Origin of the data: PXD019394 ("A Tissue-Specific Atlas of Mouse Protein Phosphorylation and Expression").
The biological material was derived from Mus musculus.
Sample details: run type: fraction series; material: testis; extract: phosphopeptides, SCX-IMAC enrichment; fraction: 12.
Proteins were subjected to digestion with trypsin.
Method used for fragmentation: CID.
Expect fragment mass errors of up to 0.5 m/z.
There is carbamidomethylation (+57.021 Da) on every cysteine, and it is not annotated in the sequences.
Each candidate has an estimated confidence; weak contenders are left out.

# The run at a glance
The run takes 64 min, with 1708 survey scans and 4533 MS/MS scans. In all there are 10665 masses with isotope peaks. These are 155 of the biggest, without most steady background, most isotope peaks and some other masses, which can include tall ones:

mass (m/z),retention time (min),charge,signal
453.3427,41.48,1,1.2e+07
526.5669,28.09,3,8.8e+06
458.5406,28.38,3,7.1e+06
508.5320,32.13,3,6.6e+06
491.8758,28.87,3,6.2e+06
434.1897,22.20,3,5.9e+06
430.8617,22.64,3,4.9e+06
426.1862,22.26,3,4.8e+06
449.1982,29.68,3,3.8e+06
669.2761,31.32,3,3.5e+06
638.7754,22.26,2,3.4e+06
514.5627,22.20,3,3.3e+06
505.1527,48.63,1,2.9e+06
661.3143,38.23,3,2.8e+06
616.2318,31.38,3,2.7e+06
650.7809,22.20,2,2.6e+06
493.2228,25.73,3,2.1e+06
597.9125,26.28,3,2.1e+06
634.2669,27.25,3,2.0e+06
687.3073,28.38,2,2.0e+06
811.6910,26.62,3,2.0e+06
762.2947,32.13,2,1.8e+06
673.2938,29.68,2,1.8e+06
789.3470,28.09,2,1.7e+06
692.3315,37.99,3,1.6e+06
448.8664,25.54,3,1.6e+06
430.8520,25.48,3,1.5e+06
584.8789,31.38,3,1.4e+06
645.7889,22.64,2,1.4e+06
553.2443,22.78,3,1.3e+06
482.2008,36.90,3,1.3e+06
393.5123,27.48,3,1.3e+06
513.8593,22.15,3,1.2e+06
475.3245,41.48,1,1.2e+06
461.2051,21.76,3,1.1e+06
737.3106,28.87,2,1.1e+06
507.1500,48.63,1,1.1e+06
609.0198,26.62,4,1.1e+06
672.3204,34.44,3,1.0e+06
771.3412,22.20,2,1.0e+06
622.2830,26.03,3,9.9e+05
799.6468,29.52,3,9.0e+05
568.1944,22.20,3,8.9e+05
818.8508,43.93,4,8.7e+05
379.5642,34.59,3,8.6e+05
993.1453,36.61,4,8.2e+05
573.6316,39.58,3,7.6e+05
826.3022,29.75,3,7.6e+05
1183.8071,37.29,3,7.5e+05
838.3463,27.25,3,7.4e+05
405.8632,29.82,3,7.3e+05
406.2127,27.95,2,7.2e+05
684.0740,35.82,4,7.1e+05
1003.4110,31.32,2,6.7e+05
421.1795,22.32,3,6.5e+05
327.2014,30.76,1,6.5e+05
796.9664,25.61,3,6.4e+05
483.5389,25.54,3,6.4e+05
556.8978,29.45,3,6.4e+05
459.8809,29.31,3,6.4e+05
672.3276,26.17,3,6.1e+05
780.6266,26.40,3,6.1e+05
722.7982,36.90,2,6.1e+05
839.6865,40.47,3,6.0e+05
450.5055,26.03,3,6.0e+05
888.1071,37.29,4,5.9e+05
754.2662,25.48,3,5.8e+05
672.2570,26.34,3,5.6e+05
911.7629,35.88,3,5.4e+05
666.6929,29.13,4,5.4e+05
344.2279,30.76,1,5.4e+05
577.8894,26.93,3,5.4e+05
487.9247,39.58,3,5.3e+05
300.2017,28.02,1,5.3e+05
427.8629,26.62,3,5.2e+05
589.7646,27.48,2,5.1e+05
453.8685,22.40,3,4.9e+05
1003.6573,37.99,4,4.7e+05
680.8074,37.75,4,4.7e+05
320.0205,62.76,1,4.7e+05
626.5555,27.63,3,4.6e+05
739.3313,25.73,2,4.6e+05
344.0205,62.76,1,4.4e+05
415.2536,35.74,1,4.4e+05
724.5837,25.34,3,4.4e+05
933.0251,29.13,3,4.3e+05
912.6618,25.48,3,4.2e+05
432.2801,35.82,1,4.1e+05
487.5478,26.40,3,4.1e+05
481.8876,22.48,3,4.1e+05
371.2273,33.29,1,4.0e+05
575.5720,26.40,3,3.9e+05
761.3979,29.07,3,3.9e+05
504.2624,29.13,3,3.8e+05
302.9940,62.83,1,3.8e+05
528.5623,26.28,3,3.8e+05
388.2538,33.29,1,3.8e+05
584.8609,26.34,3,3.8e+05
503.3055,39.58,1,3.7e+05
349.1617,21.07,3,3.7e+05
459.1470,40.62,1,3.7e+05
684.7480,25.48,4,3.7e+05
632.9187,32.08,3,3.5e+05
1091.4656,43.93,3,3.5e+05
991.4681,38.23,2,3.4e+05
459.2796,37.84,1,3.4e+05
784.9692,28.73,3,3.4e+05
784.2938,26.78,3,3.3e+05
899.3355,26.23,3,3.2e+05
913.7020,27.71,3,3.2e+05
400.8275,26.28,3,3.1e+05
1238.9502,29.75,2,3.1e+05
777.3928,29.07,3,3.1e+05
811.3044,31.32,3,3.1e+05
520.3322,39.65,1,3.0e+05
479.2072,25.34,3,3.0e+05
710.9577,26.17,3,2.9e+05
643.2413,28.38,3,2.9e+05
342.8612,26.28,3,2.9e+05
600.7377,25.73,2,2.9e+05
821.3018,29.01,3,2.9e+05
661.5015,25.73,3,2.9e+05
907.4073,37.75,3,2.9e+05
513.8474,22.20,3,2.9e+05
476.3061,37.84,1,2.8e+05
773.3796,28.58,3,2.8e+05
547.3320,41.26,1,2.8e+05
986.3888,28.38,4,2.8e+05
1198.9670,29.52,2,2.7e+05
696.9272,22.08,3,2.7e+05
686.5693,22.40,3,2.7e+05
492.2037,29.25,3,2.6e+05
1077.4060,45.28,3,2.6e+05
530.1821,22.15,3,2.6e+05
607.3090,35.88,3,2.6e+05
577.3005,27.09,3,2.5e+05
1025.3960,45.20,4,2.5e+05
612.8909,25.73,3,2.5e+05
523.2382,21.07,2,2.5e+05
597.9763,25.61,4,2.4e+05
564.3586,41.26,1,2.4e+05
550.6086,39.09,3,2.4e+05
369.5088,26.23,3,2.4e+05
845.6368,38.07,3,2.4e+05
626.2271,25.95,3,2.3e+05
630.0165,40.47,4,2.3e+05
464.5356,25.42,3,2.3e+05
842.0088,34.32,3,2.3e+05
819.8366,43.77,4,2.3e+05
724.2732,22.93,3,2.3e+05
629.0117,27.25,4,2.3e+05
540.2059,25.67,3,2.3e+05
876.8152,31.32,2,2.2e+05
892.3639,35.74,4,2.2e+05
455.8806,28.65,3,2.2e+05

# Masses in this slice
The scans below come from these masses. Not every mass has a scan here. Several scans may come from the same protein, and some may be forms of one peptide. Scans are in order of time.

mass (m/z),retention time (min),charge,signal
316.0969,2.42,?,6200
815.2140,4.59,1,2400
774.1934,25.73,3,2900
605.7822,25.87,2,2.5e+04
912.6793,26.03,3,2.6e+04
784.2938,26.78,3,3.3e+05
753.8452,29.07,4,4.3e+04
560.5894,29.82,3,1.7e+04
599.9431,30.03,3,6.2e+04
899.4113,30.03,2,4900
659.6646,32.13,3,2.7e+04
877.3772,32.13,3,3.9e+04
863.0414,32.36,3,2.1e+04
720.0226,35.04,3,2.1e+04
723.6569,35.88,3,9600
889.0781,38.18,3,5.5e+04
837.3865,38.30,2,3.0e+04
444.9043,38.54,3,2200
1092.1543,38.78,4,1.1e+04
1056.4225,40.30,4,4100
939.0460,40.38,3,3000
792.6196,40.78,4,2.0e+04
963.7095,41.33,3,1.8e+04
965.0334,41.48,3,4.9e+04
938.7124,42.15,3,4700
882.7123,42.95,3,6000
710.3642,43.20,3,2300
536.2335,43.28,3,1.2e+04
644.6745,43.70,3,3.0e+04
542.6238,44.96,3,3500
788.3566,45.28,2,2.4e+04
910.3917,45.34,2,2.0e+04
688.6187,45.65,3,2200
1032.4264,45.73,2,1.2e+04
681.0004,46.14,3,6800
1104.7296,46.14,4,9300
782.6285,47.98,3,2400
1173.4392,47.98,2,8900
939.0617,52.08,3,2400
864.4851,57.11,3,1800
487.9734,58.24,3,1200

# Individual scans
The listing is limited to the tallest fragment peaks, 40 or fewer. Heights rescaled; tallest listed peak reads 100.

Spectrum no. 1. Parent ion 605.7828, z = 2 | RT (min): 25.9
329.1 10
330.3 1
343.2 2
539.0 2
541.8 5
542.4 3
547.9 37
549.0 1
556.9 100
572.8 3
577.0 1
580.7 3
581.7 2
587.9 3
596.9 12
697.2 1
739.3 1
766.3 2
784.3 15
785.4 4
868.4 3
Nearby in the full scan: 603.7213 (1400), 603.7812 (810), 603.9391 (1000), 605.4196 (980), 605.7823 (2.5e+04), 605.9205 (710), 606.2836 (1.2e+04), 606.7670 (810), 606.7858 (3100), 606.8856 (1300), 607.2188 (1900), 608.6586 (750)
Assigned peaks: 329.1 (y3 +PGR), 868.4 (y8), 784.3 (b8-H3PO4), 556.9 (p-H3PO4(2+)), 596.9 (p-H2O(2+)), 785.4 (b8-H3PO4 isotope)
Assignment: RADALTSS(+79.97)PGR
Certainty: 0.40
Other possibilities: RADALTS(+79.97)SPGR 0.10; RADALT(+79.97)SSPGR 0.05; anything else 0.45
Protein: DNA replication licensing factor MCM2 (Mcm2, P97310), if the peptide is right

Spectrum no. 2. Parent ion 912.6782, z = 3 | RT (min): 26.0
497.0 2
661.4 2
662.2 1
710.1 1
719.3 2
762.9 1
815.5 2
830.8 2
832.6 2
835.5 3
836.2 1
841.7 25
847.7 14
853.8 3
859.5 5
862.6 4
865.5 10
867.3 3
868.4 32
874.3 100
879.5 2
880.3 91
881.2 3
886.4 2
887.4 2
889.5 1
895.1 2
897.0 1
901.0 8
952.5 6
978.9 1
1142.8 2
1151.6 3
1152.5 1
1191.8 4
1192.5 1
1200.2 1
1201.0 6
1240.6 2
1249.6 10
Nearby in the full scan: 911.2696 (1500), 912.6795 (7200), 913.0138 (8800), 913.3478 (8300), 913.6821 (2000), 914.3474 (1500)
Assigned peaks: 832.6 (y8), 952.5 (y17(2+)), 1249.6 (y22(2+)), 867.3 (y23(3+) +T), 886.4 (y16-H2O(2+)), 880.3 (p-H3PO4(3+))
Assignment: HTPNTS(+79.97)DNEGS(+79.97)DTEVCGSNSPSKR
Certainty: 0.10
Other possibilities: HTPNTS(+79.97)DNEGSDTEVCGSNS(+79.97)PSKR 0.10; HTPNT(+79.97)SDNEGS(+79.97)DTEVCGSNSPSKR 0.10; HTPNTSDNEGSDTEVCGSNS(+79.97)PS(+79.97)KR 0.05; anything else 0.65
Protein: PDZ domain-containing protein 8 (Pdzd8, B9EJ80), if the peptide is right

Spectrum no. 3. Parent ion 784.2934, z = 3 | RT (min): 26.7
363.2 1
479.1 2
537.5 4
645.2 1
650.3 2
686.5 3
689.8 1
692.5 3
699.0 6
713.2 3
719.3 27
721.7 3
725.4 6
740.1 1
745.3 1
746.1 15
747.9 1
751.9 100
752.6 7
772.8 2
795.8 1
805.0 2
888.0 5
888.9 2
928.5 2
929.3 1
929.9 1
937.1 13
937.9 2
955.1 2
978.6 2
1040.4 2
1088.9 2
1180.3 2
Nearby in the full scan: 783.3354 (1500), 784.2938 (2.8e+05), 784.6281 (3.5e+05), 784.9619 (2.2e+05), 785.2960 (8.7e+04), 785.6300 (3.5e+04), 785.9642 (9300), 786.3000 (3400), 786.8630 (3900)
Assigned peaks: 537.5 (y9(2+)), 699.0 (y11(2+) +RS(+79.97)), 805.0 (y13(2+) +PD), 937.1 (y15(2+) +PS(+79.97)), 955.1 (b7), 752.6 (b11(2+)), 978.6 (y16-H3PO4(2+)), 645.2 (b5-H3PO4), 1180.3 (b9-H3PO4), 751.9 (p-H3PO4(3+))
Assignment: HCT(+79.97)PS(+79.97)PDRS(+79.97)PELSSNRDR
Certainty: 0.80
Other possibilities: anything else 0.20
Protein: RNA-binding protein 15 (Rbm15, Q0VBL3), if the peptide is right

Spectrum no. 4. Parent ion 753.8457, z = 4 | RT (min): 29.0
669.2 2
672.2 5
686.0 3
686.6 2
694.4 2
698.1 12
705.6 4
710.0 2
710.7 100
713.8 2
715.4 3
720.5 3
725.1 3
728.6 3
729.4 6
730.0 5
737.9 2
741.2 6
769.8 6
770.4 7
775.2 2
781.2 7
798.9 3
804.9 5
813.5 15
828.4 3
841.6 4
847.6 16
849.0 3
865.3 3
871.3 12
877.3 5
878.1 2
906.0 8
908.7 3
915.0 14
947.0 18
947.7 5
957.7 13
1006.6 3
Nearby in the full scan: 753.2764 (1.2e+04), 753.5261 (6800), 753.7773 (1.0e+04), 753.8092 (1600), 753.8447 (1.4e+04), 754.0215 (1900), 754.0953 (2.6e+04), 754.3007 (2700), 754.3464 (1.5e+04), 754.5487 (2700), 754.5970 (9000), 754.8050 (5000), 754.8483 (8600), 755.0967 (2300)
Assigned peaks: 698.1 (y14(2+)), 813.5 (y17(2+) +SGS), 847.6 (y31(3+)), 871.3 (y32(3+) +A), 915.0 (y33(3+) +M), 947.0 (b36(3+)), 710.7 (y26-H3PO4(3+)), 957.7 (y23-H3PO4(2+) or y35(3+))
Assignment: AAGAMAGAAGGSGAGGSGGASGSGPSGLGSGSKKS(+79.97)PR
Certainty: 0.50
Other possibilities: AAGAMAGAAGGSGAGGSGGASGSGPS(+79.97)GLGSGSKKSPR 0.15; AAGAMAGAAGGSGAGGSGGASGSGPSGLGSGS(+79.97)KKSPR 0.10; AAGAMAGAAGGSGAGGSGGASGSGPSGLGS(+79.97)GSKKSPR 0.10
Protein: Doublesex- and mab-3-related transcription factor 1 (Dmrt1, Q9QZ59)

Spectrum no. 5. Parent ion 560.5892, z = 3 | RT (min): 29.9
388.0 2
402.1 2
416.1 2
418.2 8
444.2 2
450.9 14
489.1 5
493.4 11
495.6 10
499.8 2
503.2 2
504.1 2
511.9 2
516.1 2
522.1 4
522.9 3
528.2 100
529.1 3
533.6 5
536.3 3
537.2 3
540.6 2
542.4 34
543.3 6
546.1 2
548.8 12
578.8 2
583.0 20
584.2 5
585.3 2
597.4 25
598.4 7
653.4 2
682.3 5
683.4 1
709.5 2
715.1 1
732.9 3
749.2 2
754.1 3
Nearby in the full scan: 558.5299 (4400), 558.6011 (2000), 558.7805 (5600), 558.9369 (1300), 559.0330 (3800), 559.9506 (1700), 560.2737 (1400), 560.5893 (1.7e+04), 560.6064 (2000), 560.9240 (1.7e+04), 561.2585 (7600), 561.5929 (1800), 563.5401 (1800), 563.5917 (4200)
Assigned peaks: 418.2 (y4), 682.3 (y6 +PS(+79.97)), 542.4 (y9(2+) +PHS(+79.97)), 597.4 (b5), 450.9 (b8-H3PO4(2+)), 583.0 (b10-H3PO4(2+)), 493.4 (y9-H3PO4(2+) or y8(2+)), 528.2 (p-H3PO4(3+)), 598.4 (b5 isotope), 683.4 (y6 isotope)
Assignment: VRLVEPHS(+79.97)PS(+79.97)PSSK
Certainty: 0.85
Other possibilities: anything else 0.15
Protein: Zinc finger protein 609 (Znf609, Q8BZ47)

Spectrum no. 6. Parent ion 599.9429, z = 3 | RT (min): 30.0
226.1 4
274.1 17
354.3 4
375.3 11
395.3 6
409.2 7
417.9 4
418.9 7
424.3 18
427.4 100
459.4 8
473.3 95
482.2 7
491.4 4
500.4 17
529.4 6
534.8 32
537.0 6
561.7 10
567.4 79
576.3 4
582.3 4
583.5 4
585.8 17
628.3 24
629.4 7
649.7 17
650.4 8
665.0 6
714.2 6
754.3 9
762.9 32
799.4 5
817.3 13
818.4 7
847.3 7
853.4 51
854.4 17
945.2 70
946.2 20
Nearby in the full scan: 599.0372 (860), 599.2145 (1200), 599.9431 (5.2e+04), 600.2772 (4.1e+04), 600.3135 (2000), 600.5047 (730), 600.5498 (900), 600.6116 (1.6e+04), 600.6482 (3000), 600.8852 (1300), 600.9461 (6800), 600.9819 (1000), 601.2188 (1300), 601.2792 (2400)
Assigned peaks: 274.1 (y2 +VR), 500.4 (y4 +PE), 628.3 (y6 +GA), 853.4 (y8 +PQ), 427.4 (y8(2+)), 491.4 (y9(2+) +Q), 576.3 (y11(2+) +GL), 817.3 (b6), 409.2 (b6(2+)), 945.2 (b7 +Q), 473.3 (b7(2+)), 585.8 (b9(2+) +PQ), 649.7 (b11(2+) +GA), 762.9 (b13(2+) +PE), 847.3 (b7-H3PO4), 424.3 (b7-H3PO4(2+)), 537.0 (b9-H3PO4(2+)), 567.4 (p-H3PO4(3+)), 629.4 (y6 isotope), 818.4 (b6 isotope), 854.4 (y8 isotope), 946.2 (b7 isotope)
Assignment: RRS(+79.97)S(+79.97)GLQPQGAPEVR
Certainty: 0.90
Protein: Kinesin family member 13B (Kif13b, A0A286YCV9)

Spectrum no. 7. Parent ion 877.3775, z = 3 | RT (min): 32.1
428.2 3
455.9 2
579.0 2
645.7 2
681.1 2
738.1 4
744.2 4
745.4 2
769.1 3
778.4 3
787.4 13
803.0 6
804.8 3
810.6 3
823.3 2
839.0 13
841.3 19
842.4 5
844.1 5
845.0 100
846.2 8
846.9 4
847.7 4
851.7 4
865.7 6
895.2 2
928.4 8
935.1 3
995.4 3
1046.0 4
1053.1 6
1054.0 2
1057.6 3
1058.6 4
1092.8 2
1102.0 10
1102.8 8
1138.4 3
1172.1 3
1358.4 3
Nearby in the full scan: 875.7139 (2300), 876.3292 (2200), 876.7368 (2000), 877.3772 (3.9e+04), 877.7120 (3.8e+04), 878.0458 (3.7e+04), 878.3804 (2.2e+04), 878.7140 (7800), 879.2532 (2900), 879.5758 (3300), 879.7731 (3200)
Assigned peaks: 428.2 (y4), 841.3 (y9), 928.4 (y10 +S), 1057.6 (y11 +E), 1358.4 (y14 +DAD), 769.1 (b7), 787.4 (b14(2+)), 851.7 (b15(2+) +E), 1102.0 (b21(2+)), 681.1 (b13-H3PO4(2+)), 738.1 (b14-H3PO4(2+)), 803.0 (b15-H3PO4(2+)), 1053.1 (b21-H3PO4(2+)), 845.0 (p-H3PO4(3+)), 842.4 (y9 isotope)
Assignment: LSKSGS(+79.97)EDEMKDADESPGSGDAPLK
Certainty: 0.45
Other possibilities: LSKS(+79.97)GSEDEMKDADESPGSGDAPLK 0.35; LS(+79.97)KSGSEDEMKDADESPGSGDAPLK 0.20
Protein: Calmegin (Clgn, P52194)

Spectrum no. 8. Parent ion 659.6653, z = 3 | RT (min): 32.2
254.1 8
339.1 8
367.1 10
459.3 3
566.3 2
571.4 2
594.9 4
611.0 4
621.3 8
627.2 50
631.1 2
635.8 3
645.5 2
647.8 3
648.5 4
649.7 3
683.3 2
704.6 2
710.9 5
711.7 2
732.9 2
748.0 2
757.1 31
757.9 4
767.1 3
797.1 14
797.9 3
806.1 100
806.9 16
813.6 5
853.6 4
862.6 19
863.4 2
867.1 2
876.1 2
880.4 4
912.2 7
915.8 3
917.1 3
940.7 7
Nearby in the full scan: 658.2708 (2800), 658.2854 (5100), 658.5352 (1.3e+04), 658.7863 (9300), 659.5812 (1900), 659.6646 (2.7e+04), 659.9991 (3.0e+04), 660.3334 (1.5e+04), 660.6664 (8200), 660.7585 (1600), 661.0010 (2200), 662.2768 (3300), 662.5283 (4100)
Assigned peaks: 459.3 (y4), 683.3 (y6 +GS(+79.97)), 806.1 (y15(2+)), 862.6 (y16(2+) +I), 254.1 (b3 +PGV), 367.1 (b4 +I), 647.8 (b13(2+)), 915.8 (b18(2+)), 797.1 (y15-H2O(2+)), 813.6 (y16-H3PO4(2+)), 621.3 (y18-H2O(3+)), 710.9 (b15-H3PO4(2+)), 867.1 (b18-H3PO4(2+)), 757.1 (y14(2+) or y15-H3PO4(2+)), 627.2 (p-H3PO4(3+))
Assignment: PGVIPSESNGLSRGS(+79.97)PSKK
Certainty: 0.90
Protein: Ubiquitin carboxyl-terminal hydrolase 1 (Usp1, Q8BJQ2)

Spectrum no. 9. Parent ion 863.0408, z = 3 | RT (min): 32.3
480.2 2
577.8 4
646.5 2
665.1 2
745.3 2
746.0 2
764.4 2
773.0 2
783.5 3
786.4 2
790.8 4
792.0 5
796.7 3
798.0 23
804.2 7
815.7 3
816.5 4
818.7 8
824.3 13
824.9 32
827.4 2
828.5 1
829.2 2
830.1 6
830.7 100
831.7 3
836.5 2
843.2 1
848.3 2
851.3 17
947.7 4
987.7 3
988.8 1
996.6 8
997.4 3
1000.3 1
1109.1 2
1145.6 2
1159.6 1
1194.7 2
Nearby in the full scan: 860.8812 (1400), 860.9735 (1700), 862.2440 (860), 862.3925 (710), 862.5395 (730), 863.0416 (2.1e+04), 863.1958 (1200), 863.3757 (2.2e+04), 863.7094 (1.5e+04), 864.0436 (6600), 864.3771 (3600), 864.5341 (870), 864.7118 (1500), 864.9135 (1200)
Assigned peaks: 577.8 (y11(2+)), 745.3 (y14(2+) +PTH), 996.6 (y18(2+)), 830.7 (p-H3PO4(3+))
Assignment: AQATGS(+79.97)PHTS(+79.97)PTHGGGRPMPMPVR
Certainty: 0.65
Other possibilities: AQAT(+79.97)GSPHTS(+79.97)PTHGGGRPMPMPVR 0.15; AQATGS(+79.97)PHT(+79.97)SPTHGGGRPMPMPVR 0.05; anything else 0.15
Protein: Dystrobrevin beta (Dtnb, O70585)

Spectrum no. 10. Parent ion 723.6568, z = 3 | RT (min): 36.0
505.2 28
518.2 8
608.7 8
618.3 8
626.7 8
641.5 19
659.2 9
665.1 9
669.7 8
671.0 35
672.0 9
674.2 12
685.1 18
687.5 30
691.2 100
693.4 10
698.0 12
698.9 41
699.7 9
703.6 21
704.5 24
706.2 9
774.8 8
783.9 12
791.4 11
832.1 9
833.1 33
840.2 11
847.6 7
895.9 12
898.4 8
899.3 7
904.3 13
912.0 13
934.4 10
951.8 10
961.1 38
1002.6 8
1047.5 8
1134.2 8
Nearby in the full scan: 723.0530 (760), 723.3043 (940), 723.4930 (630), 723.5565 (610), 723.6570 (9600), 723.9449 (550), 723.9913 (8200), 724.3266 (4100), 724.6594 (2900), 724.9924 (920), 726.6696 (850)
Assigned peaks: 505.2 (y4), 898.4 (y7 +S(+79.97)PE), 518.2 (y8(2+) +H), 618.3 (y10(2+) +LS), 840.2 (y14(2+)), 904.3 (y15(2+) +E), 961.1 (y16(2+) +L), 934.4 (b8), 1047.5 (b9 +L), 833.1 (b14(2+)), 912.0 (y16-H3PO4(2+)), 671.0 (b12-H3PO4(2+)), 783.9 (b14-H3PO4(2+)), 691.2 (p-H3PO4(3+))
Assignment: TFLEGKEELSHS(+79.97)PEPCTK
Certainty: 0.98
Protein: Lysine-specific demethylase 5C (Kdm5c, P41230)

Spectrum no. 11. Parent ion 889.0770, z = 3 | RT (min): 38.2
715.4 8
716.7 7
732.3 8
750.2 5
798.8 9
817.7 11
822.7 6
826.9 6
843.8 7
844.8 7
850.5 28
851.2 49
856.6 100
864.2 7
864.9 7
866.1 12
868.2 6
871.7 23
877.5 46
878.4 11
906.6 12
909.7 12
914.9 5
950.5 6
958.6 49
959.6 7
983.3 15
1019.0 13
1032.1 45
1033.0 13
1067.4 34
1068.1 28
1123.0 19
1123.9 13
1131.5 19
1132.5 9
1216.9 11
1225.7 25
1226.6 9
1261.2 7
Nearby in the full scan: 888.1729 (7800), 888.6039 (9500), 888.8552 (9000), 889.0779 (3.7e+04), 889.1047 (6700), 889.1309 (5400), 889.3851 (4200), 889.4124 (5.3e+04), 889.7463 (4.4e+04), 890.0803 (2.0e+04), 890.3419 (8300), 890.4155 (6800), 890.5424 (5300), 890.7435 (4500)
Assigned peaks: 851.2 (y14(2+)), 914.9 (y15(2+) +Q), 958.6 (y16(2+) +S), 1032.1 (y17(2+) +F), 1067.4 (y18(2+) +A), 1131.5 (y19(2+) +Q), 1225.7 (y21(2+) +GM), 750.2 (b7), 950.5 (b17(2+)), 866.1 (y15-H3PO4(2+)), 909.7 (y16-H3PO4(2+)), 983.3 (y17-H3PO4(2+)), 732.3 (b7-H2O), 817.7 (y21(3+) or b15(2+)), 856.6 (p-H3PO4(3+))
Assignment: TNGMQAFSQGLNEQQQHQS(+79.97)PVKK
Certainty: 0.90
Protein: Predicted gene 11837 (Gm11837, A0A9L6KDP1)

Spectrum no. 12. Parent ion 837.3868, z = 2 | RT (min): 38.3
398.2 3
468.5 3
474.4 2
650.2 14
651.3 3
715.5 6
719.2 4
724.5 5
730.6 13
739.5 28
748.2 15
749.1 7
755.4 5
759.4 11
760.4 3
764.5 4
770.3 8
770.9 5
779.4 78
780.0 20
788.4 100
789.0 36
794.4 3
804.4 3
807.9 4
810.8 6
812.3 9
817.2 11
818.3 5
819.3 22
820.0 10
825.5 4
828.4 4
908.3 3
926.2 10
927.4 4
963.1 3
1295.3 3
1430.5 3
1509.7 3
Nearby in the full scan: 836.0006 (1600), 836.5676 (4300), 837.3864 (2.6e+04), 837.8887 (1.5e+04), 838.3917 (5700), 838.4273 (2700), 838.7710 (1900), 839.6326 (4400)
Assigned peaks: 474.4 (y4), 759.4 (y7 +PST), 926.2 (y8 +S(+79.97)), 1430.5 (y12), 748.2 (b6), 828.4 (y8-H3PO4), 908.3 (y8-H2O), 650.2 (b6-H3PO4), 817.2 (b7-H3PO4), 1295.3 (b11-H2O), 1509.7 (b13-H2O), 715.5 (b13-H3PO4(2+)), 788.4 (p-H3PO4(2+)), 651.3 (b6-H3PO4 isotope), 749.1 (b6 isotope), 760.4 (y7 isotope), 818.3 (b7-H3PO4 isotope), 927.4 (y8 isotope)
Assignment: SRHS(+79.97)SIS(+79.97)PSTLTLK
Certainty: 0.35
Other possibilities: S(+79.97)RHSSIS(+79.97)PSTLTLK 0.25; SRHSS(+79.97)IS(+79.97)PSTLTLK 0.20; anything else 0.20
Protein: Cyclin-dependent kinase 13 (Cdk13, Q69ZA1)

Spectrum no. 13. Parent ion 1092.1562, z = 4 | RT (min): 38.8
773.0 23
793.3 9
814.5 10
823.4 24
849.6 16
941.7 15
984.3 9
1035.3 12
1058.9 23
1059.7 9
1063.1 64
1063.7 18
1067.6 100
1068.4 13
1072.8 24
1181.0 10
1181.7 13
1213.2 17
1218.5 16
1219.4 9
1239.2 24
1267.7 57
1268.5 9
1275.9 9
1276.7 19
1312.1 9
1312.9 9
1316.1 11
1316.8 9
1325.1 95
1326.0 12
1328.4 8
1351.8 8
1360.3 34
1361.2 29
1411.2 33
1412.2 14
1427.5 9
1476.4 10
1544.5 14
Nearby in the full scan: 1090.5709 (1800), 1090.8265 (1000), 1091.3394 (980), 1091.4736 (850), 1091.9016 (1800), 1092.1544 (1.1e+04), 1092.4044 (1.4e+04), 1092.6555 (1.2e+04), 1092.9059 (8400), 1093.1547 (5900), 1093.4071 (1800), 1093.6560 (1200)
Assigned peaks: 793.3 (y13(2+)), 1181.7 (y20(2+)), 1239.2 (y21(2+) +D), 1267.7 (y22(2+) +G), 1325.1 (y23(2+) +D), 1360.3 (y24(2+) +A), 1411.2 (y25(2+) +T), 984.3 (y26(3+) +E), 1544.5 (b13), 773.0 (b13(2+)), 823.4 (b14(2+) +T), 1067.6 (p-H3PO4(4+))
Assignment: DLHDDDEDEEMAETADGDSMNVEESS(+79.97)QGSTTS(+79.97)DHLQHK via the M+1 peak
Certainty: 0.10
Other possibilities: DLHDDDEDEEMAETADGDSMNVEESSQGS(+79.97)TTS(+79.97)DHLQHK via the M+1 peak 0.10; DLHDDDEDEEMAETADGDSMNVEESS(+79.97)QGS(+79.97)TTSDHLQHK via the M+1 peak 0.10; DLHDDDEDEEMAETADGDSMNVEES(+79.97)SQGSTTS(+79.97)DHLQHK via the M+1 peak 0.05; anything else 0.65
Protein: Protein phosphatase inhibitor 2 (Ppp1r2, Q9DCL8), if the peptide is right

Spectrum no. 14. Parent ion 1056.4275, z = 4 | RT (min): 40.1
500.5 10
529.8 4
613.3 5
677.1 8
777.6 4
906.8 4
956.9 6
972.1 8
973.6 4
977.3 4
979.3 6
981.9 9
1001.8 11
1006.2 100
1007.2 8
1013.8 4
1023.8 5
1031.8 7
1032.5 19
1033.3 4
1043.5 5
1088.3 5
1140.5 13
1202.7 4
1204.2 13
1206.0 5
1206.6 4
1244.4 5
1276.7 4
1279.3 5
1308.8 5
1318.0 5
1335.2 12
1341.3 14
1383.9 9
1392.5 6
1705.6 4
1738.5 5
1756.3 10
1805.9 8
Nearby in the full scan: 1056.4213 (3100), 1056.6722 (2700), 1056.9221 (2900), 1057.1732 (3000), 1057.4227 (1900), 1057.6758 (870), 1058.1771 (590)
Assigned peaks: 500.5 (y4), 613.3 (y5 +I), 1140.5 (y19(2+)), 1206.0 (y20(2+) +M), 1335.2 (y22(2+) +EE), 972.1 (y24(3+) +ED), 1341.3 (y34(3+)), 979.3 (b9), 906.8 (b16(2+)), 1202.7 (b21(2+)), 1756.3 (b30(2+)), 1805.9 (b31(2+) +V), 1383.9 (y23-H2O(2+) or y23-NH3(2+))
Assignment: MAPPPKEVEEDSEDEEMSEDEDDS(+79.97)S(+79.97)GEEEVVIPQKK
Certainty: 0.60
Other possibilities: MAPPPKEVEEDSEDEEMS(+79.97)EDEDDSS(+79.97)GEEEVVIPQKK 0.15; MAPPPKEVEEDSEDEEMS(+79.97)EDEDDS(+79.97)SGEEEVVIPQKK 0.15
Protein: Nucleolin (Ncl, P09405)

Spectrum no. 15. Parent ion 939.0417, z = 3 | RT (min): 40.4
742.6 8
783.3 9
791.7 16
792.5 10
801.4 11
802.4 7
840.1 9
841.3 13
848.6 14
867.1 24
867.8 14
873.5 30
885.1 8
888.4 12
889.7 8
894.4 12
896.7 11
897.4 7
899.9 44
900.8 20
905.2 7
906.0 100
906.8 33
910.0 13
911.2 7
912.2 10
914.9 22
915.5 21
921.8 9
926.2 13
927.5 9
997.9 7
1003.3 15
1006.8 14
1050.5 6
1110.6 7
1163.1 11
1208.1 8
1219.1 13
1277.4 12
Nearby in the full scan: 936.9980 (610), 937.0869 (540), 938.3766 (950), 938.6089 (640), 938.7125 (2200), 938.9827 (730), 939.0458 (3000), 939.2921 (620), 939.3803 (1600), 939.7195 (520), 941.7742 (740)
Assigned peaks: 801.4 (y7), 888.4 (y8 +S), 1003.3 (y9 +D), 1208.1 (y20(2+)), 791.7 (b12(2+)), 1219.1 (b20(2+)), 1110.6 (y19-H3PO4(2+)), 997.9 (b16-H2O(2+)), 848.6 (b13(2+) or y21(3+)), 1006.8 (b16(2+) or b17-H3PO4(2+)), 802.4 (y7 isotope)
Assignment: NRKPDYSS(+79.97)S(+79.97)EEELDDSPDVLDSR via the M+2 peak
Certainty: 0.20
Other possibilities: NRKPDYS(+79.97)SS(+79.97)EEELDDSPDVLDSR via the M+2 peak 0.20; NRKPDYS(+79.97)S(+79.97)SEEELDDSPDVLDSR via the M+2 peak 0.20; NRKPDY(+79.97)S(+79.97)SSEEELDDSPDVLDSR via the M+2 peak 0.05; anything else 0.35
Protein: Biorientation of chromosomes in cell division protein 1-like 1 (Bod1l, E9Q6J5), if the peptide is right

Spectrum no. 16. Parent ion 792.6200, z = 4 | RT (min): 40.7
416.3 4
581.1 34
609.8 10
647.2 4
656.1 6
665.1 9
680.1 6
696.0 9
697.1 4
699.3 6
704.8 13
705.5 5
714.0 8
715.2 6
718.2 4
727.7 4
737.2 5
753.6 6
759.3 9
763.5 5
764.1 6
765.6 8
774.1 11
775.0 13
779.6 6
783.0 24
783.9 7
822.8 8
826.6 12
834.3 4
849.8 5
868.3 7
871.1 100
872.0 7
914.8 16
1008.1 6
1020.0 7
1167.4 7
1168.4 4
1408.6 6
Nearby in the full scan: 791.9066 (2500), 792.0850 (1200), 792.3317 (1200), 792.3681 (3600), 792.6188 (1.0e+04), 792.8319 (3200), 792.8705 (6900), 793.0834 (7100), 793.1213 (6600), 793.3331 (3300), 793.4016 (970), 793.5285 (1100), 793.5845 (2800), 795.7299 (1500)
Assigned peaks: 765.6 (y18(2+)), 822.8 (y20(2+) +GG), 871.1 (y21(2+) +P), 581.1 (y21(3+)), 914.8 (y22(2+) +S), 680.1 (y24(3+) +PL), 699.3 (y25(3+) +G), 759.3 (b24(3+)), 1408.6 (b13-H2O), 665.1 (b13-H3PO4(2+))
Assignment: RESLTS(+79.97)FGNGPLSPGGPSKPGGGGGGPGSSSTSR via the M+1 peak
Certainty: 0.30
Other possibilities: RES(+79.97)LTSFGNGPLSPGGPSKPGGGGGGPGSSSTSR via the M+1 peak 0.30; RESLTSFGNGPLS(+79.97)PGGPSKPGGGGGGPGSSSTSR via the M+1 peak 0.15; RESLT(+79.97)SFGNGPLSPGGPSKPGGGGGGPGSSSTSR via the M+1 peak 0.10; anything else 0.15
Protein: Inositol 1,4,5-trisphosphate-gated calcium channel ITPR1 (Itpr1, P11881)

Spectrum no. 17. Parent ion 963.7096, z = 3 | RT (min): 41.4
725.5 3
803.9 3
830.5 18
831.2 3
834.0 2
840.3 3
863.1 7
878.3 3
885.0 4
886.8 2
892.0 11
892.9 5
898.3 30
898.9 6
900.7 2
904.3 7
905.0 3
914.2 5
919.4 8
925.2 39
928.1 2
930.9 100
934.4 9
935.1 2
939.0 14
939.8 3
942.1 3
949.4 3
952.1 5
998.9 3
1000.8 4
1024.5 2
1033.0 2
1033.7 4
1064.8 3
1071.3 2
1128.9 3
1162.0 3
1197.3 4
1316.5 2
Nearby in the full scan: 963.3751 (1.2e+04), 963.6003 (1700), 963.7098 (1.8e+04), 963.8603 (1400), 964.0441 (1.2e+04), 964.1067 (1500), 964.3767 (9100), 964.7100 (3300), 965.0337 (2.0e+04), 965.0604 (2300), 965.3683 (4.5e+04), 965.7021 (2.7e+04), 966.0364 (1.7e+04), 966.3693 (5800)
Assigned peaks: none made
Assignment: none found

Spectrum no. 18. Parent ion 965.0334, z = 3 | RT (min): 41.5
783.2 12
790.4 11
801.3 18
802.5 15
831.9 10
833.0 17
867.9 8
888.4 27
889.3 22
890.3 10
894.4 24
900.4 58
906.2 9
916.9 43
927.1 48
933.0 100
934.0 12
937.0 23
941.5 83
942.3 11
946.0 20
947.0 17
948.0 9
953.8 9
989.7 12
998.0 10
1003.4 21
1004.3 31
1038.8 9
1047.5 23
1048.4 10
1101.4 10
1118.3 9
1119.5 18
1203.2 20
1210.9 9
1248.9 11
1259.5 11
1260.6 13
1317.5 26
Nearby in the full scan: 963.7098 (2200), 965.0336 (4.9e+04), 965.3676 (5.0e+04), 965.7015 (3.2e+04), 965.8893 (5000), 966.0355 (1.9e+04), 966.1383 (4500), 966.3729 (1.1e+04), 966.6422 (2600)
Assigned peaks: 801.3 (y7), 1118.3 (y10 +DDS), 927.1 (y22(3+)), 941.5 (b7), 831.9 (b12(2+)), 946.0 (b14(2+) +LD), 1101.4 (y10-NH3), 998.0 (b16-H3PO4(2+)), 888.4 (y8 or b13(2+)), 1003.4 (y9 or b15(2+))
Assignment: NRKPDYS(+79.97)S(+79.97)S(+79.97)EEELDDSPDVLDSR
Certainty: 0.45
Other possibilities: NRKPDY(+79.97)S(+79.97)SS(+79.97)EEELDDSPDVLDSR 0.10; NRKPDY(+79.97)SS(+79.97)S(+79.97)EEELDDSPDVLDSR 0.10; NRKPDY(+79.97)S(+79.97)S(+79.97)SEEELDDSPDVLDSR 0.10; anything else 0.25
Protein: Biorientation of chromosomes in cell division protein 1-like 1 (Bod1l, E9Q6J5), if the peptide is right

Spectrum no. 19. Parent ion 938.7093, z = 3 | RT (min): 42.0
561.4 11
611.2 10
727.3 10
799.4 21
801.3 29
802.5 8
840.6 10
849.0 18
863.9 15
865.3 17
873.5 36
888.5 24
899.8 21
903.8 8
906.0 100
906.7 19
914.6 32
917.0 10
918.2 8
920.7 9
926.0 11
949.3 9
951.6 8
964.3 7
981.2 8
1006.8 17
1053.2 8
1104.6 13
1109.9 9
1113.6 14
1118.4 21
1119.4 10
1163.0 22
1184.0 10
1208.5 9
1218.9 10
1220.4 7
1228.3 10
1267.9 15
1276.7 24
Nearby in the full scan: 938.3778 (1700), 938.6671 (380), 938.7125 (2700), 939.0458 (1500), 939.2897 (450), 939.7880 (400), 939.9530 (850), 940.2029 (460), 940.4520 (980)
Assigned peaks: 801.3 (y7), 888.5 (y8 +S), 1118.4 (y10 +DD), 611.2 (b5), 727.3 (b11(2+)), 1218.9 (b20(2+)), 1276.7 (b21(2+) +D), 1053.2 (y18-H3PO4(2+)), 799.4 (b13-H3PO4(2+)), 914.6 (b15-H3PO4(2+)), 1113.6 (b19-H3PO4(2+)), 1006.8 (b16(2+) or b17-H3PO4(2+)), 906.0 (p-H3PO4(3+)), 802.5 (y7 isotope), 1119.4 (y10 isotope)
Assignment: NRKPDYS(+79.97)SS(+79.97)EEELDDSPDVLDSR via the M+1 peak
Certainty: 0.25
Other possibilities: NRKPDYS(+79.97)S(+79.97)SEEELDDSPDVLDSR via the M+1 peak 0.25; NRKPDYSS(+79.97)S(+79.97)EEELDDSPDVLDSR via the M+1 peak 0.25; NRKPDY(+79.97)S(+79.97)SSEEELDDSPDVLDSR via the M+1 peak 0.05; anything else 0.20
Protein: Biorientation of chromosomes in cell division protein 1-like 1 (Bod1l, E9Q6J5), if the peptide is right

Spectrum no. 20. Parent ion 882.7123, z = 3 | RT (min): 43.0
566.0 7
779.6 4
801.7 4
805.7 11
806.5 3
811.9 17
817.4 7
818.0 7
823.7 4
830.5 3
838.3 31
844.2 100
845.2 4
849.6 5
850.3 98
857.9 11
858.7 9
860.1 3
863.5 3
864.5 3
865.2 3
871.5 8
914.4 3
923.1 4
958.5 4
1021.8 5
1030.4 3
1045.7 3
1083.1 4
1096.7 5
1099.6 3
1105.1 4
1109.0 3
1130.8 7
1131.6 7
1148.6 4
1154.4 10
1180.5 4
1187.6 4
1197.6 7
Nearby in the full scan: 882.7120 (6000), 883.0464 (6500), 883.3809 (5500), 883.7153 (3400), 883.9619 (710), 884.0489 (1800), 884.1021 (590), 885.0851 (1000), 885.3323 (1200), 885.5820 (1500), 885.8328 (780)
Assigned peaks: 1130.8 (y10), 923.1 (y16(2+)), 1154.4 (y19(2+) +S(+79.97)QS(+79.97)), 1197.6 (y20(2+) +S), 844.2 (y21(3+) +H), 1105.1 (y19-H3PO4(2+)), 1148.6 (y20-H3PO4(2+)), 811.9 (y21-H3PO4(3+)), 1045.7 (b18-H3PO4(2+)), 850.3 (p-H3PO4(3+))
Assignment: DHSS(+79.97)QS(+79.97)EEEVVEGEKEVEALKK
Certainty: 0.50
Other possibilities: DHS(+79.97)S(+79.97)QSEEEVVEGEKEVEALKK 0.20; DHS(+79.97)SQS(+79.97)EEEVVEGEKEVEALKK 0.15
Protein: BCL2/adenovirus E1B 19 kDa protein-interacting protein 3-like (Bnip3l, Q9Z2F7)

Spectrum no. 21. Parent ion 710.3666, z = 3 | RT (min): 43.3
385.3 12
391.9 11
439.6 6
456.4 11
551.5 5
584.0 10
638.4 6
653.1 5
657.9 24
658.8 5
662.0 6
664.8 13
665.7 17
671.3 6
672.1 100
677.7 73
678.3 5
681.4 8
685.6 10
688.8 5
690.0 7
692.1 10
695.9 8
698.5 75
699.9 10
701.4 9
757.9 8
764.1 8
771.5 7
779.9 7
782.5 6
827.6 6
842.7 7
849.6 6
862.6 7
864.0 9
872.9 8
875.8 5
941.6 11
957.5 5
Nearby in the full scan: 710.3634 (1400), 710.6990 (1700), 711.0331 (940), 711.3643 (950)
Assigned peaks: 385.3 (y3 +PLR), 456.4 (y4 +A), 685.6 (y6 +TK), 782.5 (y7 +P), 391.9 (y7(2+)), 875.8 (y16(2+)), 657.9 (y13-H3PO4(2+)), 864.0 (b16-H2O(2+)), 872.9 (b16(2+) or b17-H3PO4(2+)), 677.7 (p-H3PO4(3+))
Assignment: ESYHSLPPVGIS(+79.97)PTKAPLR
Certainty: 0.95
Protein: Epidermal growth factor receptor substrate 15 (Eps15, H3BK65)

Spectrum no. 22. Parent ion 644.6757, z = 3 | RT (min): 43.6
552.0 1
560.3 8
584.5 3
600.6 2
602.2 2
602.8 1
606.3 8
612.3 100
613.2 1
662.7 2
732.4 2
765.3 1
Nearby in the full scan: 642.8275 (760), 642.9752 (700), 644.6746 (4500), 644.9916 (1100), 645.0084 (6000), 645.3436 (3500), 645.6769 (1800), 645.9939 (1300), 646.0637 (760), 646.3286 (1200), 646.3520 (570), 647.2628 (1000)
Assigned peaks: 584.5 (y10(2+)), 662.7 (y11(2+) +R), 560.3 (y14(3+) +PQE), 600.6 (b11-H3PO4(2+)), 612.3 (p-H3PO4(3+))
Assignment: SS(+79.97)PQERPPLKPFVLTR
Certainty: 0.45
Other possibilities: S(+79.97)SPQERPPLKPFVLTR 0.10; anything else 0.45
Protein: Immunoglobulin-binding protein 1b (Igbp1b, Q9QZ29), if the peptide is right

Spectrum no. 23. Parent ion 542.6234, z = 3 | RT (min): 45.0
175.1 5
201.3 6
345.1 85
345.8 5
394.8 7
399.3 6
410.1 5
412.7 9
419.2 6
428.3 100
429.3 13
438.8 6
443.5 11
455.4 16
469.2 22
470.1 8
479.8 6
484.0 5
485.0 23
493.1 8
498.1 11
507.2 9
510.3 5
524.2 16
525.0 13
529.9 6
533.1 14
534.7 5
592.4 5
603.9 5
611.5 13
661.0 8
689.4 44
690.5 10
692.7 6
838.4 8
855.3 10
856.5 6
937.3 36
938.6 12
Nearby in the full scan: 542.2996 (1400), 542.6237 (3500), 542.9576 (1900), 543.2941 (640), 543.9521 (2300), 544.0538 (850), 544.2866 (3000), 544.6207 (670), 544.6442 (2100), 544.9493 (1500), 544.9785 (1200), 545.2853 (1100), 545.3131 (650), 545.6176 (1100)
Assigned peaks: none made
Assignment: unassigned

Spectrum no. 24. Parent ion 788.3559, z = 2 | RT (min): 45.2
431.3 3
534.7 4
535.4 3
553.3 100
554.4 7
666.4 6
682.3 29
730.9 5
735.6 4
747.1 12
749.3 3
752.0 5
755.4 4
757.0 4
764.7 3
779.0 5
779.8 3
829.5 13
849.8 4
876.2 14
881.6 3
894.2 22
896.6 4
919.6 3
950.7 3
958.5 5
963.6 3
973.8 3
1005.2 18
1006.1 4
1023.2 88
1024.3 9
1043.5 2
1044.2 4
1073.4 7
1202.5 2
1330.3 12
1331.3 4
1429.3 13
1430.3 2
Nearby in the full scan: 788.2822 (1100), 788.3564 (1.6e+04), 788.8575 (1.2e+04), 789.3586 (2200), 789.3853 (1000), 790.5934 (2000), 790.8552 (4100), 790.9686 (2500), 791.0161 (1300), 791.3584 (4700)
Assigned peaks: 553.3 (y5), 682.3 (y6 +E), 829.5 (y7 +F), 958.5 (y8 +E), 1073.4 (y9 +D), 1202.5 (y10 +E), 666.4 (y11(2+) +E), 730.9 (y12(2+) +E), 747.1 (b6), 894.2 (b7 +F), 1023.2 (b8 +E), 1330.3 (b11 +PPI), 1429.3 (b12 +V), 876.2 (b7-H2O), 1005.2 (b8-H2O), 554.4 (y5 isotope), 1006.1 (b8-H2O isotope), 1024.3 (b8 isotope), 1331.3 (b11 isotope), 1430.3 (b12 isotope)
Assignment: DEEEDEFEPPIVK
Certainty: 0.99
Protein: Nucleolin (Ncl, P09405)

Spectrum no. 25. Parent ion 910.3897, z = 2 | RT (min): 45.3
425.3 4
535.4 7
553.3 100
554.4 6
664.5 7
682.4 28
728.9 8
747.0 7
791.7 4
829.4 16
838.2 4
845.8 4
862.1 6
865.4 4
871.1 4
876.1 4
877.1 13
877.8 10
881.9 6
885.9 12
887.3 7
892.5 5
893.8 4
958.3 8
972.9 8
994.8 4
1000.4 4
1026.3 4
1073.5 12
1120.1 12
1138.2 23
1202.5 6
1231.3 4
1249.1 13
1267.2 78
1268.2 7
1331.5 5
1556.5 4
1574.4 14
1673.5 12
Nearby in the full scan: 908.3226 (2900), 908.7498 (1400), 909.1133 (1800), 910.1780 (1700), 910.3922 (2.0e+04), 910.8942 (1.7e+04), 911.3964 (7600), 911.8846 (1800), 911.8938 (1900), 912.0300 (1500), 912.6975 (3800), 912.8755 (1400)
Relative to scan 24, the neutral mass is about 244.07 Da heavier. The peaks in common include that scan's y5, y6, y7, y8, y9 and y10. Moved by the same mass: that scan's b7 to 1138.2 (b9 here), b8 to 1267.2 (b10 here), b11 to 1574.4 (b13 here), b12 to 1673.5 (b14 here).
Assigned peaks: 553.3 (y5), 682.4 (y6 +E), 829.4 (y7 +F), 958.3 (y8 +E), 1073.5 (y9 +D), 1202.5 (y10 +E), 1331.5 (y11 +E), 845.8 (y14(2+) +DDE), 747.0 (b6), 862.1 (b7 +D), 1138.2 (b9 +EF), 1267.2 (b10 +E), 1574.4 (b13 +PPI), 1673.5 (b14 +V), 728.9 (b6-H2O), 1120.1 (b9-H2O), 1249.1 (b10-H2O), 1556.5 (b13-H2O), 554.4 (y5 isotope), 1268.2 (b10 isotope)
Assignment: EDDEEEDEFEPPIVK
Certainty: 0.99
Protein: Nucleolin (Ncl, P09405)

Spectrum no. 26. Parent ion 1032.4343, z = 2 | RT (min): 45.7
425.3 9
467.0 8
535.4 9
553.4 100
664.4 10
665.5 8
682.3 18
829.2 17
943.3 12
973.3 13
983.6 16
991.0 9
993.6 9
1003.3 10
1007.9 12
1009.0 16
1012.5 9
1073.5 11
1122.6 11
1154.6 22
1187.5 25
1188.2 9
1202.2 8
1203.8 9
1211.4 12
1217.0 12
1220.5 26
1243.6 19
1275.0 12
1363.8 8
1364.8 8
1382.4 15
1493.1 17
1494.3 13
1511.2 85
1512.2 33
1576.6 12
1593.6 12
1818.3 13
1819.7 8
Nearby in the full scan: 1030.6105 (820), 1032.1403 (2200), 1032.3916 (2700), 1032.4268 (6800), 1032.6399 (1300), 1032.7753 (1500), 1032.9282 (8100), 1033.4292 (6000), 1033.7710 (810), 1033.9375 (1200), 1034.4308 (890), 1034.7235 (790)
Relative to scan 25, this peptide measures about 244.09 Da heavier. Shared peaks include scan 25's y5, y6, y7, y9 and y10. Moved by the same mass: scan 25's b6 to 991.0 (b8 here), b9 to 1382.4 (b11 here), b10 to 1511.2 (b12 here), b13 to 1818.3 (b15 here).
Assigned peaks: 553.4 (y5), 682.3 (y6 +E), 829.2 (y7 +F), 1073.5 (y9 +DE), 1202.2 (y10 +E), 1819.7 (y15), 991.0 (b8), 1382.4 (b11 +DEF), 1511.2 (b12 +E), 1818.3 (b15 +PPI), 973.3 (b8-H2O), 1512.2 (b12 isotope)
Assignment: EDEDDEEEDEFEPPIVK
Certainty: 0.90
Protein: Nucleolin (Ncl, P09405)

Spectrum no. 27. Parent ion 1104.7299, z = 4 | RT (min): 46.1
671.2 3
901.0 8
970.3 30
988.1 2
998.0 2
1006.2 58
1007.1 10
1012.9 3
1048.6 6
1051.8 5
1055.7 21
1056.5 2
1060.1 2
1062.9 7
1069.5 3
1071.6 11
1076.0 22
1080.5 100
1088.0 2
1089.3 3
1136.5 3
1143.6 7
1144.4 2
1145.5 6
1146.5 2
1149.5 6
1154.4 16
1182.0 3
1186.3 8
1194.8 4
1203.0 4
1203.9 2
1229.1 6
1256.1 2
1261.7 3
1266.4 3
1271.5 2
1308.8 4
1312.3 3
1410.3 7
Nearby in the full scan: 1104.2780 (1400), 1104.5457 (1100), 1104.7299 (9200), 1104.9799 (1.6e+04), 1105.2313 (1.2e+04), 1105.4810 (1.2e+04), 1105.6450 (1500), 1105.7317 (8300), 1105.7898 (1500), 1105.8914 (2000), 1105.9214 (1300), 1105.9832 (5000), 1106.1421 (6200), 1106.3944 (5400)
Assigned peaks: 1006.2 (y18(2+)), 1089.3 (b19(2+)), 1410.3 (b13-H3PO4), 1154.4 (b21-H3PO4(2+)), 1203.0 (b22-H3PO4(2+)), 901.0 (y16(2+) or b16-H2O(2+)), 970.3 (b9-H2O or y26(3+)), 1080.5 (p-H3PO4(4+))
Assignment: GATEEEQQDS(+79.97)GS(+79.97)EPRGDEDDIPLGPQSNVSLLDQHQHLK
Certainty: 0.30
Other possibilities: GAT(+79.97)EEEQQDS(+79.97)GSEPRGDEDDIPLGPQSNVSLLDQHQHLK 0.15; GAT(+79.97)EEEQQDSGS(+79.97)EPRGDEDDIPLGPQSNVSLLDQHQHLK 0.10; anything else 0.45
Protein: Probable ATP-dependent RNA helicase DDX41 (Ddx41, Q91VN6), if the peptide is right

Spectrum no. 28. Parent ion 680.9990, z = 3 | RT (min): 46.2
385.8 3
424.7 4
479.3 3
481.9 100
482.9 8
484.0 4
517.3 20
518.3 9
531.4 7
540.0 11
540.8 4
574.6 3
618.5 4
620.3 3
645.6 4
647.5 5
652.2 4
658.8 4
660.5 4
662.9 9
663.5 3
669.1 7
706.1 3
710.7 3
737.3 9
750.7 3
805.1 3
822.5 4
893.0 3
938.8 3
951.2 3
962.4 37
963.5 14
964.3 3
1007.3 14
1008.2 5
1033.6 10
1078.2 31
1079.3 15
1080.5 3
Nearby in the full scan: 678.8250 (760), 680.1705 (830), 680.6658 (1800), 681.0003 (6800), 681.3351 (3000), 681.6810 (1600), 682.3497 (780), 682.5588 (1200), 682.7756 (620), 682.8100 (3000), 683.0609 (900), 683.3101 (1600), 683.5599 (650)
Assigned peaks: 737.3 (y7), 962.4 (y9 +PQ), 481.9 (y9(2+)), 1033.6 (y10 +A), 517.3 (y10(2+)), 1007.3 (b9), 1078.2 (b10 +A), 540.0 (b10(2+)), 652.2 (b12(2+) +PQ), 963.5 (y9 isotope), 1008.2 (b9 isotope), 1079.3 (b10 isotope)
Assignment: GKEGDCNFVAPQGFSSVIK via the M+1 peak
Certainty: 0.60
Other possibilities: anything else 0.40
Protein: Renalase (Rnls, A7RDN6), if the peptide is right

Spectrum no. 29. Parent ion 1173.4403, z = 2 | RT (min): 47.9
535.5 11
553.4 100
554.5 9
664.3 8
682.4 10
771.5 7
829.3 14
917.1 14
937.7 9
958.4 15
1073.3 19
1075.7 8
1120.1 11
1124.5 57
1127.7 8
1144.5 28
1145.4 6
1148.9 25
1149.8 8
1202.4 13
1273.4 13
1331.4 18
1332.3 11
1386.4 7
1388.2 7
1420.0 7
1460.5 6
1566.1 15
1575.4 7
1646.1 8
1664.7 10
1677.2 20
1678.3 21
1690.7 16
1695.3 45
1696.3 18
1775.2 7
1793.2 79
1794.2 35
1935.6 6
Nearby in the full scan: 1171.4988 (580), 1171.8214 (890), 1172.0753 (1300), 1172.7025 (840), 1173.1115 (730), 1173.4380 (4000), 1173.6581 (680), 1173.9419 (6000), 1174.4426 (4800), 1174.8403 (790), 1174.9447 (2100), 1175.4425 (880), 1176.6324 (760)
Relative to scan 26, this peptide measures about 282.01 Da heavier. Shared peaks include that scan's y5, y6, y7, y9 and y10. Shifted by that mass: that scan's b8 to 1273.4 (b10 here), b12 to 1793.2 (b14 here).
Assigned peaks: 553.4 (y5), 682.4 (y6 +E), 829.3 (y7 +F), 958.4 (y8 +E), 1073.3 (y9 +D), 1202.4 (y10 +E), 1331.4 (y11 +E), 1460.5 (y12 +E), 1575.4 (y13 +D), 1690.7 (y14 +D), 1273.4 (b10), 1388.2 (b11 +D), 1793.2 (b14 +EFE), 664.3 (y6-H2O), 917.1 (b8-H3PO4), 1695.3 (b14-H3PO4), 1775.2 (b14-H2O), 1124.5 (p-H3PO4(2+)), 554.5 (y5 isotope), 1332.3 (y11 isotope), 1696.3 (b14-H3PO4 isotope), 1794.2 (b14 isotope)
Assignment: S(+79.97)DEDEDDEEEDEFEPPIVK
Certainty: 0.99
Protein: Nucleolin (Ncl, P09405)

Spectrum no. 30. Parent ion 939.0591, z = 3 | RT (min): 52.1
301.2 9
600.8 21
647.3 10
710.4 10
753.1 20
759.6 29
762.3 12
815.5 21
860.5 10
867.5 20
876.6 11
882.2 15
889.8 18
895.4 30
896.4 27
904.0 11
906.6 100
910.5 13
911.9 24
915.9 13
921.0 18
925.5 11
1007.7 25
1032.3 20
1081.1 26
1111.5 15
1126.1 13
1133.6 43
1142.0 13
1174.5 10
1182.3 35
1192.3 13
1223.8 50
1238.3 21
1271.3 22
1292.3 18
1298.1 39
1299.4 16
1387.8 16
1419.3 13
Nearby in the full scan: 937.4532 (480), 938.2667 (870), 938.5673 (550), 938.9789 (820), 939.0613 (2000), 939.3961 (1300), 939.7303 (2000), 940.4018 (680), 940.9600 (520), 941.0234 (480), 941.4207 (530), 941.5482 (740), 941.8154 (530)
Assigned peaks: 911.9 (y6), 1292.3 (y10), 759.6 (y12(2+) +PQ), 1271.3 (y20(2+)), 1298.1 (b10), 762.3 (b12(2+) +PQ), 895.4 (b15(2+) +GPL), 1032.3 (b17(2+) +IC), 1182.3 (b19(2+) +WL), 600.8 (b10-H3PO4(2+)), 753.1 (b12-H2O(2+)), 1223.8 (b20-H3PO4(2+)), 710.4 (y12-H3PO4(2+) or y11(2+)), 906.6 (p-H3PO4(3+))
Assignment: HHCPQS(+79.97)PVCDPQGPLICWLT(+79.97)PR
Certainty: 0.99
Protein: Interactor of HORMAD1 protein 1 (Iho1, Q6PDM4)

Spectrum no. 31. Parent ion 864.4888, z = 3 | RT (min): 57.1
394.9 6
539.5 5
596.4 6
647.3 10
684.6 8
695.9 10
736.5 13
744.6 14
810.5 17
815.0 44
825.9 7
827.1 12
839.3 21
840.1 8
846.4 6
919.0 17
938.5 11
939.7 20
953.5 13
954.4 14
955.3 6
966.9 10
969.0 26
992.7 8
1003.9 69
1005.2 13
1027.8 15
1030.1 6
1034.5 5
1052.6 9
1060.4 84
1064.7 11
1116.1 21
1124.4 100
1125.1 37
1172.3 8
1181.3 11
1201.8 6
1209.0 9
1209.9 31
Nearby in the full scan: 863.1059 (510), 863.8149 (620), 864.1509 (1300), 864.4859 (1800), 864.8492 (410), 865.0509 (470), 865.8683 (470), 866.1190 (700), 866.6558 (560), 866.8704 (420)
Assigned peaks: none made
Assignment: none found

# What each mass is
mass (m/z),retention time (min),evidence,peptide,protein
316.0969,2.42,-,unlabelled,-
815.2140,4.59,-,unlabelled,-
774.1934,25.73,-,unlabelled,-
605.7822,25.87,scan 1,RADALTSS(+79.97)PGR (only a guess),"Mcm2, if the peptide is right"
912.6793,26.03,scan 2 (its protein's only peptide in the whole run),HTPNTS(+79.97)DNEGS(+79.97)DTEVCGSNSPSKR (only a guess),"Pdzd8, if the peptide is right (rests on one peptide)"
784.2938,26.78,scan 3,HCT(+79.97)PS(+79.97)PDRS(+79.97)PELSSNRDR (uncertain),"Rbm15, if the peptide is right"
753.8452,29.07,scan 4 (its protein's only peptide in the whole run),AAGAMAGAAGGSGAGGSGGASGSGPSGLGSGSKKS(+79.97)PR (site uncertain),Dmrt1 (rests on one peptide)
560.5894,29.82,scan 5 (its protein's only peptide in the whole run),VRLVEPHS(+79.97)PS(+79.97)PSSK,Znf609 (rests on one peptide)
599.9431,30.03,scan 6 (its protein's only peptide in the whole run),RRS(+79.97)S(+79.97)GLQPQGAPEVR,Kif13b (rests on one peptide)
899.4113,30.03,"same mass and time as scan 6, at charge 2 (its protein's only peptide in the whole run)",RRS(+79.97)S(+79.97)GLQPQGAPEVR,Kif13b (rests on one peptide)
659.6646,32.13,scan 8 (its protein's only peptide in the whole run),PGVIPSESNGLSRGS(+79.97)PSKK,Usp1 (rests on one peptide)
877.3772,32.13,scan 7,LSKSGS(+79.97)EDEMKDADESPGSGDAPLK (site uncertain),Clgn
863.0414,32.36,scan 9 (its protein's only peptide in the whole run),AQATGS(+79.97)PHTS(+79.97)PTHGGGRPMPMPVR (site uncertain),Dtnb (rests on one peptide)
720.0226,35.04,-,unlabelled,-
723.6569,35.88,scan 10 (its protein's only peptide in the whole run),TFLEGKEELSHS(+79.97)PEPCTK,Kdm5c (rests on one peptide)
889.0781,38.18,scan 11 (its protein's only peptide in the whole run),TNGMQAFSQGLNEQQQHQS(+79.97)PVKK,Predicted gene 11837 (A0A9L6KDP1) (rests on one peptide)
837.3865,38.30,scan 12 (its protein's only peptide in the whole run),SRHS(+79.97)SIS(+79.97)PSTLTLK (site uncertain),Cdk13 (rests on one peptide)
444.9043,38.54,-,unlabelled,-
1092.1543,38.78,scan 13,DLHDDDEDEEMAETADGDSMNVEESS(+79.97)QGSTTS(+79.97)DHLQHK via the M+1 peak (only a guess),"Ppp1r2, if the peptide is right"
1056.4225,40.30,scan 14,MAPPPKEVEEDSEDEEMSEDEDDS(+79.97)S(+79.97)GEEEVVIPQKK (site uncertain),Ncl
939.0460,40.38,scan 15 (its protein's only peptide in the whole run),NRKPDYSS(+79.97)S(+79.97)EEELDDSPDVLDSR via the M+2 peak (only a guess),"Bod1l, if the peptide is right (rests on one peptide)"
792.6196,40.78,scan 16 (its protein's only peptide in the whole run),RESLTS(+79.97)FGNGPLSPGGPSKPGGGGGGPGSSSTSR via the M+1 peak (site uncertain),Itpr1 (rests on one peptide)
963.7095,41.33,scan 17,unlabelled,-
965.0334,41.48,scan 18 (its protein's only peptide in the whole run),NRKPDYS(+79.97)S(+79.97)S(+79.97)EEELDDSPDVLDSR (only a guess),"Bod1l, if the peptide is right (rests on one peptide)"
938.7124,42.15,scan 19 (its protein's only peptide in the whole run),NRKPDYS(+79.97)SS(+79.97)EEELDDSPDVLDSR via the M+1 peak (only a guess),"Bod1l, if the peptide is right (rests on one peptide)"
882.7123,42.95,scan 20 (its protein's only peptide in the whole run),DHSS(+79.97)QS(+79.97)EEEVVEGEKEVEALKK (site uncertain),Bnip3l (rests on one peptide)
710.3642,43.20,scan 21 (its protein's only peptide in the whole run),ESYHSLPPVGIS(+79.97)PTKAPLR,Eps15 (rests on one peptide)
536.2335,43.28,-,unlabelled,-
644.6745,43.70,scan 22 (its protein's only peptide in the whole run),SS(+79.97)PQERPPLKPFVLTR (only a guess),"Igbp1b, if the peptide is right (rests on one peptide)"
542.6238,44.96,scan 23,unlabelled,-
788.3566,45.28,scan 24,DEEEDEFEPPIVK,Ncl
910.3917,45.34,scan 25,EDDEEEDEFEPPIVK,Ncl
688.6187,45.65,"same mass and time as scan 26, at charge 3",EDEDDEEEDEFEPPIVK,Ncl
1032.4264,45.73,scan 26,EDEDDEEEDEFEPPIVK,Ncl
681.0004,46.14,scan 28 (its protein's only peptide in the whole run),GKEGDCNFVAPQGFSSVIK via the M+1 peak (uncertain),"Rnls, if the peptide is right (rests on one peptide)"
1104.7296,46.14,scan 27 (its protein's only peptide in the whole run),GATEEEQQDS(+79.97)GS(+79.97)EPRGDEDDIPLGPQSNVSLLDQHQHLK (only a guess),"Ddx41, if the peptide is right (rests on one peptide)"
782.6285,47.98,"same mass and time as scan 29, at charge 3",S(+79.97)DEDEDDEEEDEFEPPIVK,Ncl
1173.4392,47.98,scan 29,S(+79.97)DEDEDDEEEDEFEPPIVK,Ncl
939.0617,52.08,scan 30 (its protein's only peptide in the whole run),HHCPQS(+79.97)PVCDPQGPLICWLT(+79.97)PR,Iho1 (rests on one peptide)
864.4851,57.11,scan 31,unlabelled,-
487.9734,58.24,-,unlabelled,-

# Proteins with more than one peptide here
- Scans 14, 24, 25, 26 and 29: 5 peptides of Nucleolin (Ncl, P09405). These scans cover residues 17-52 and 157-175 of its 707 residues.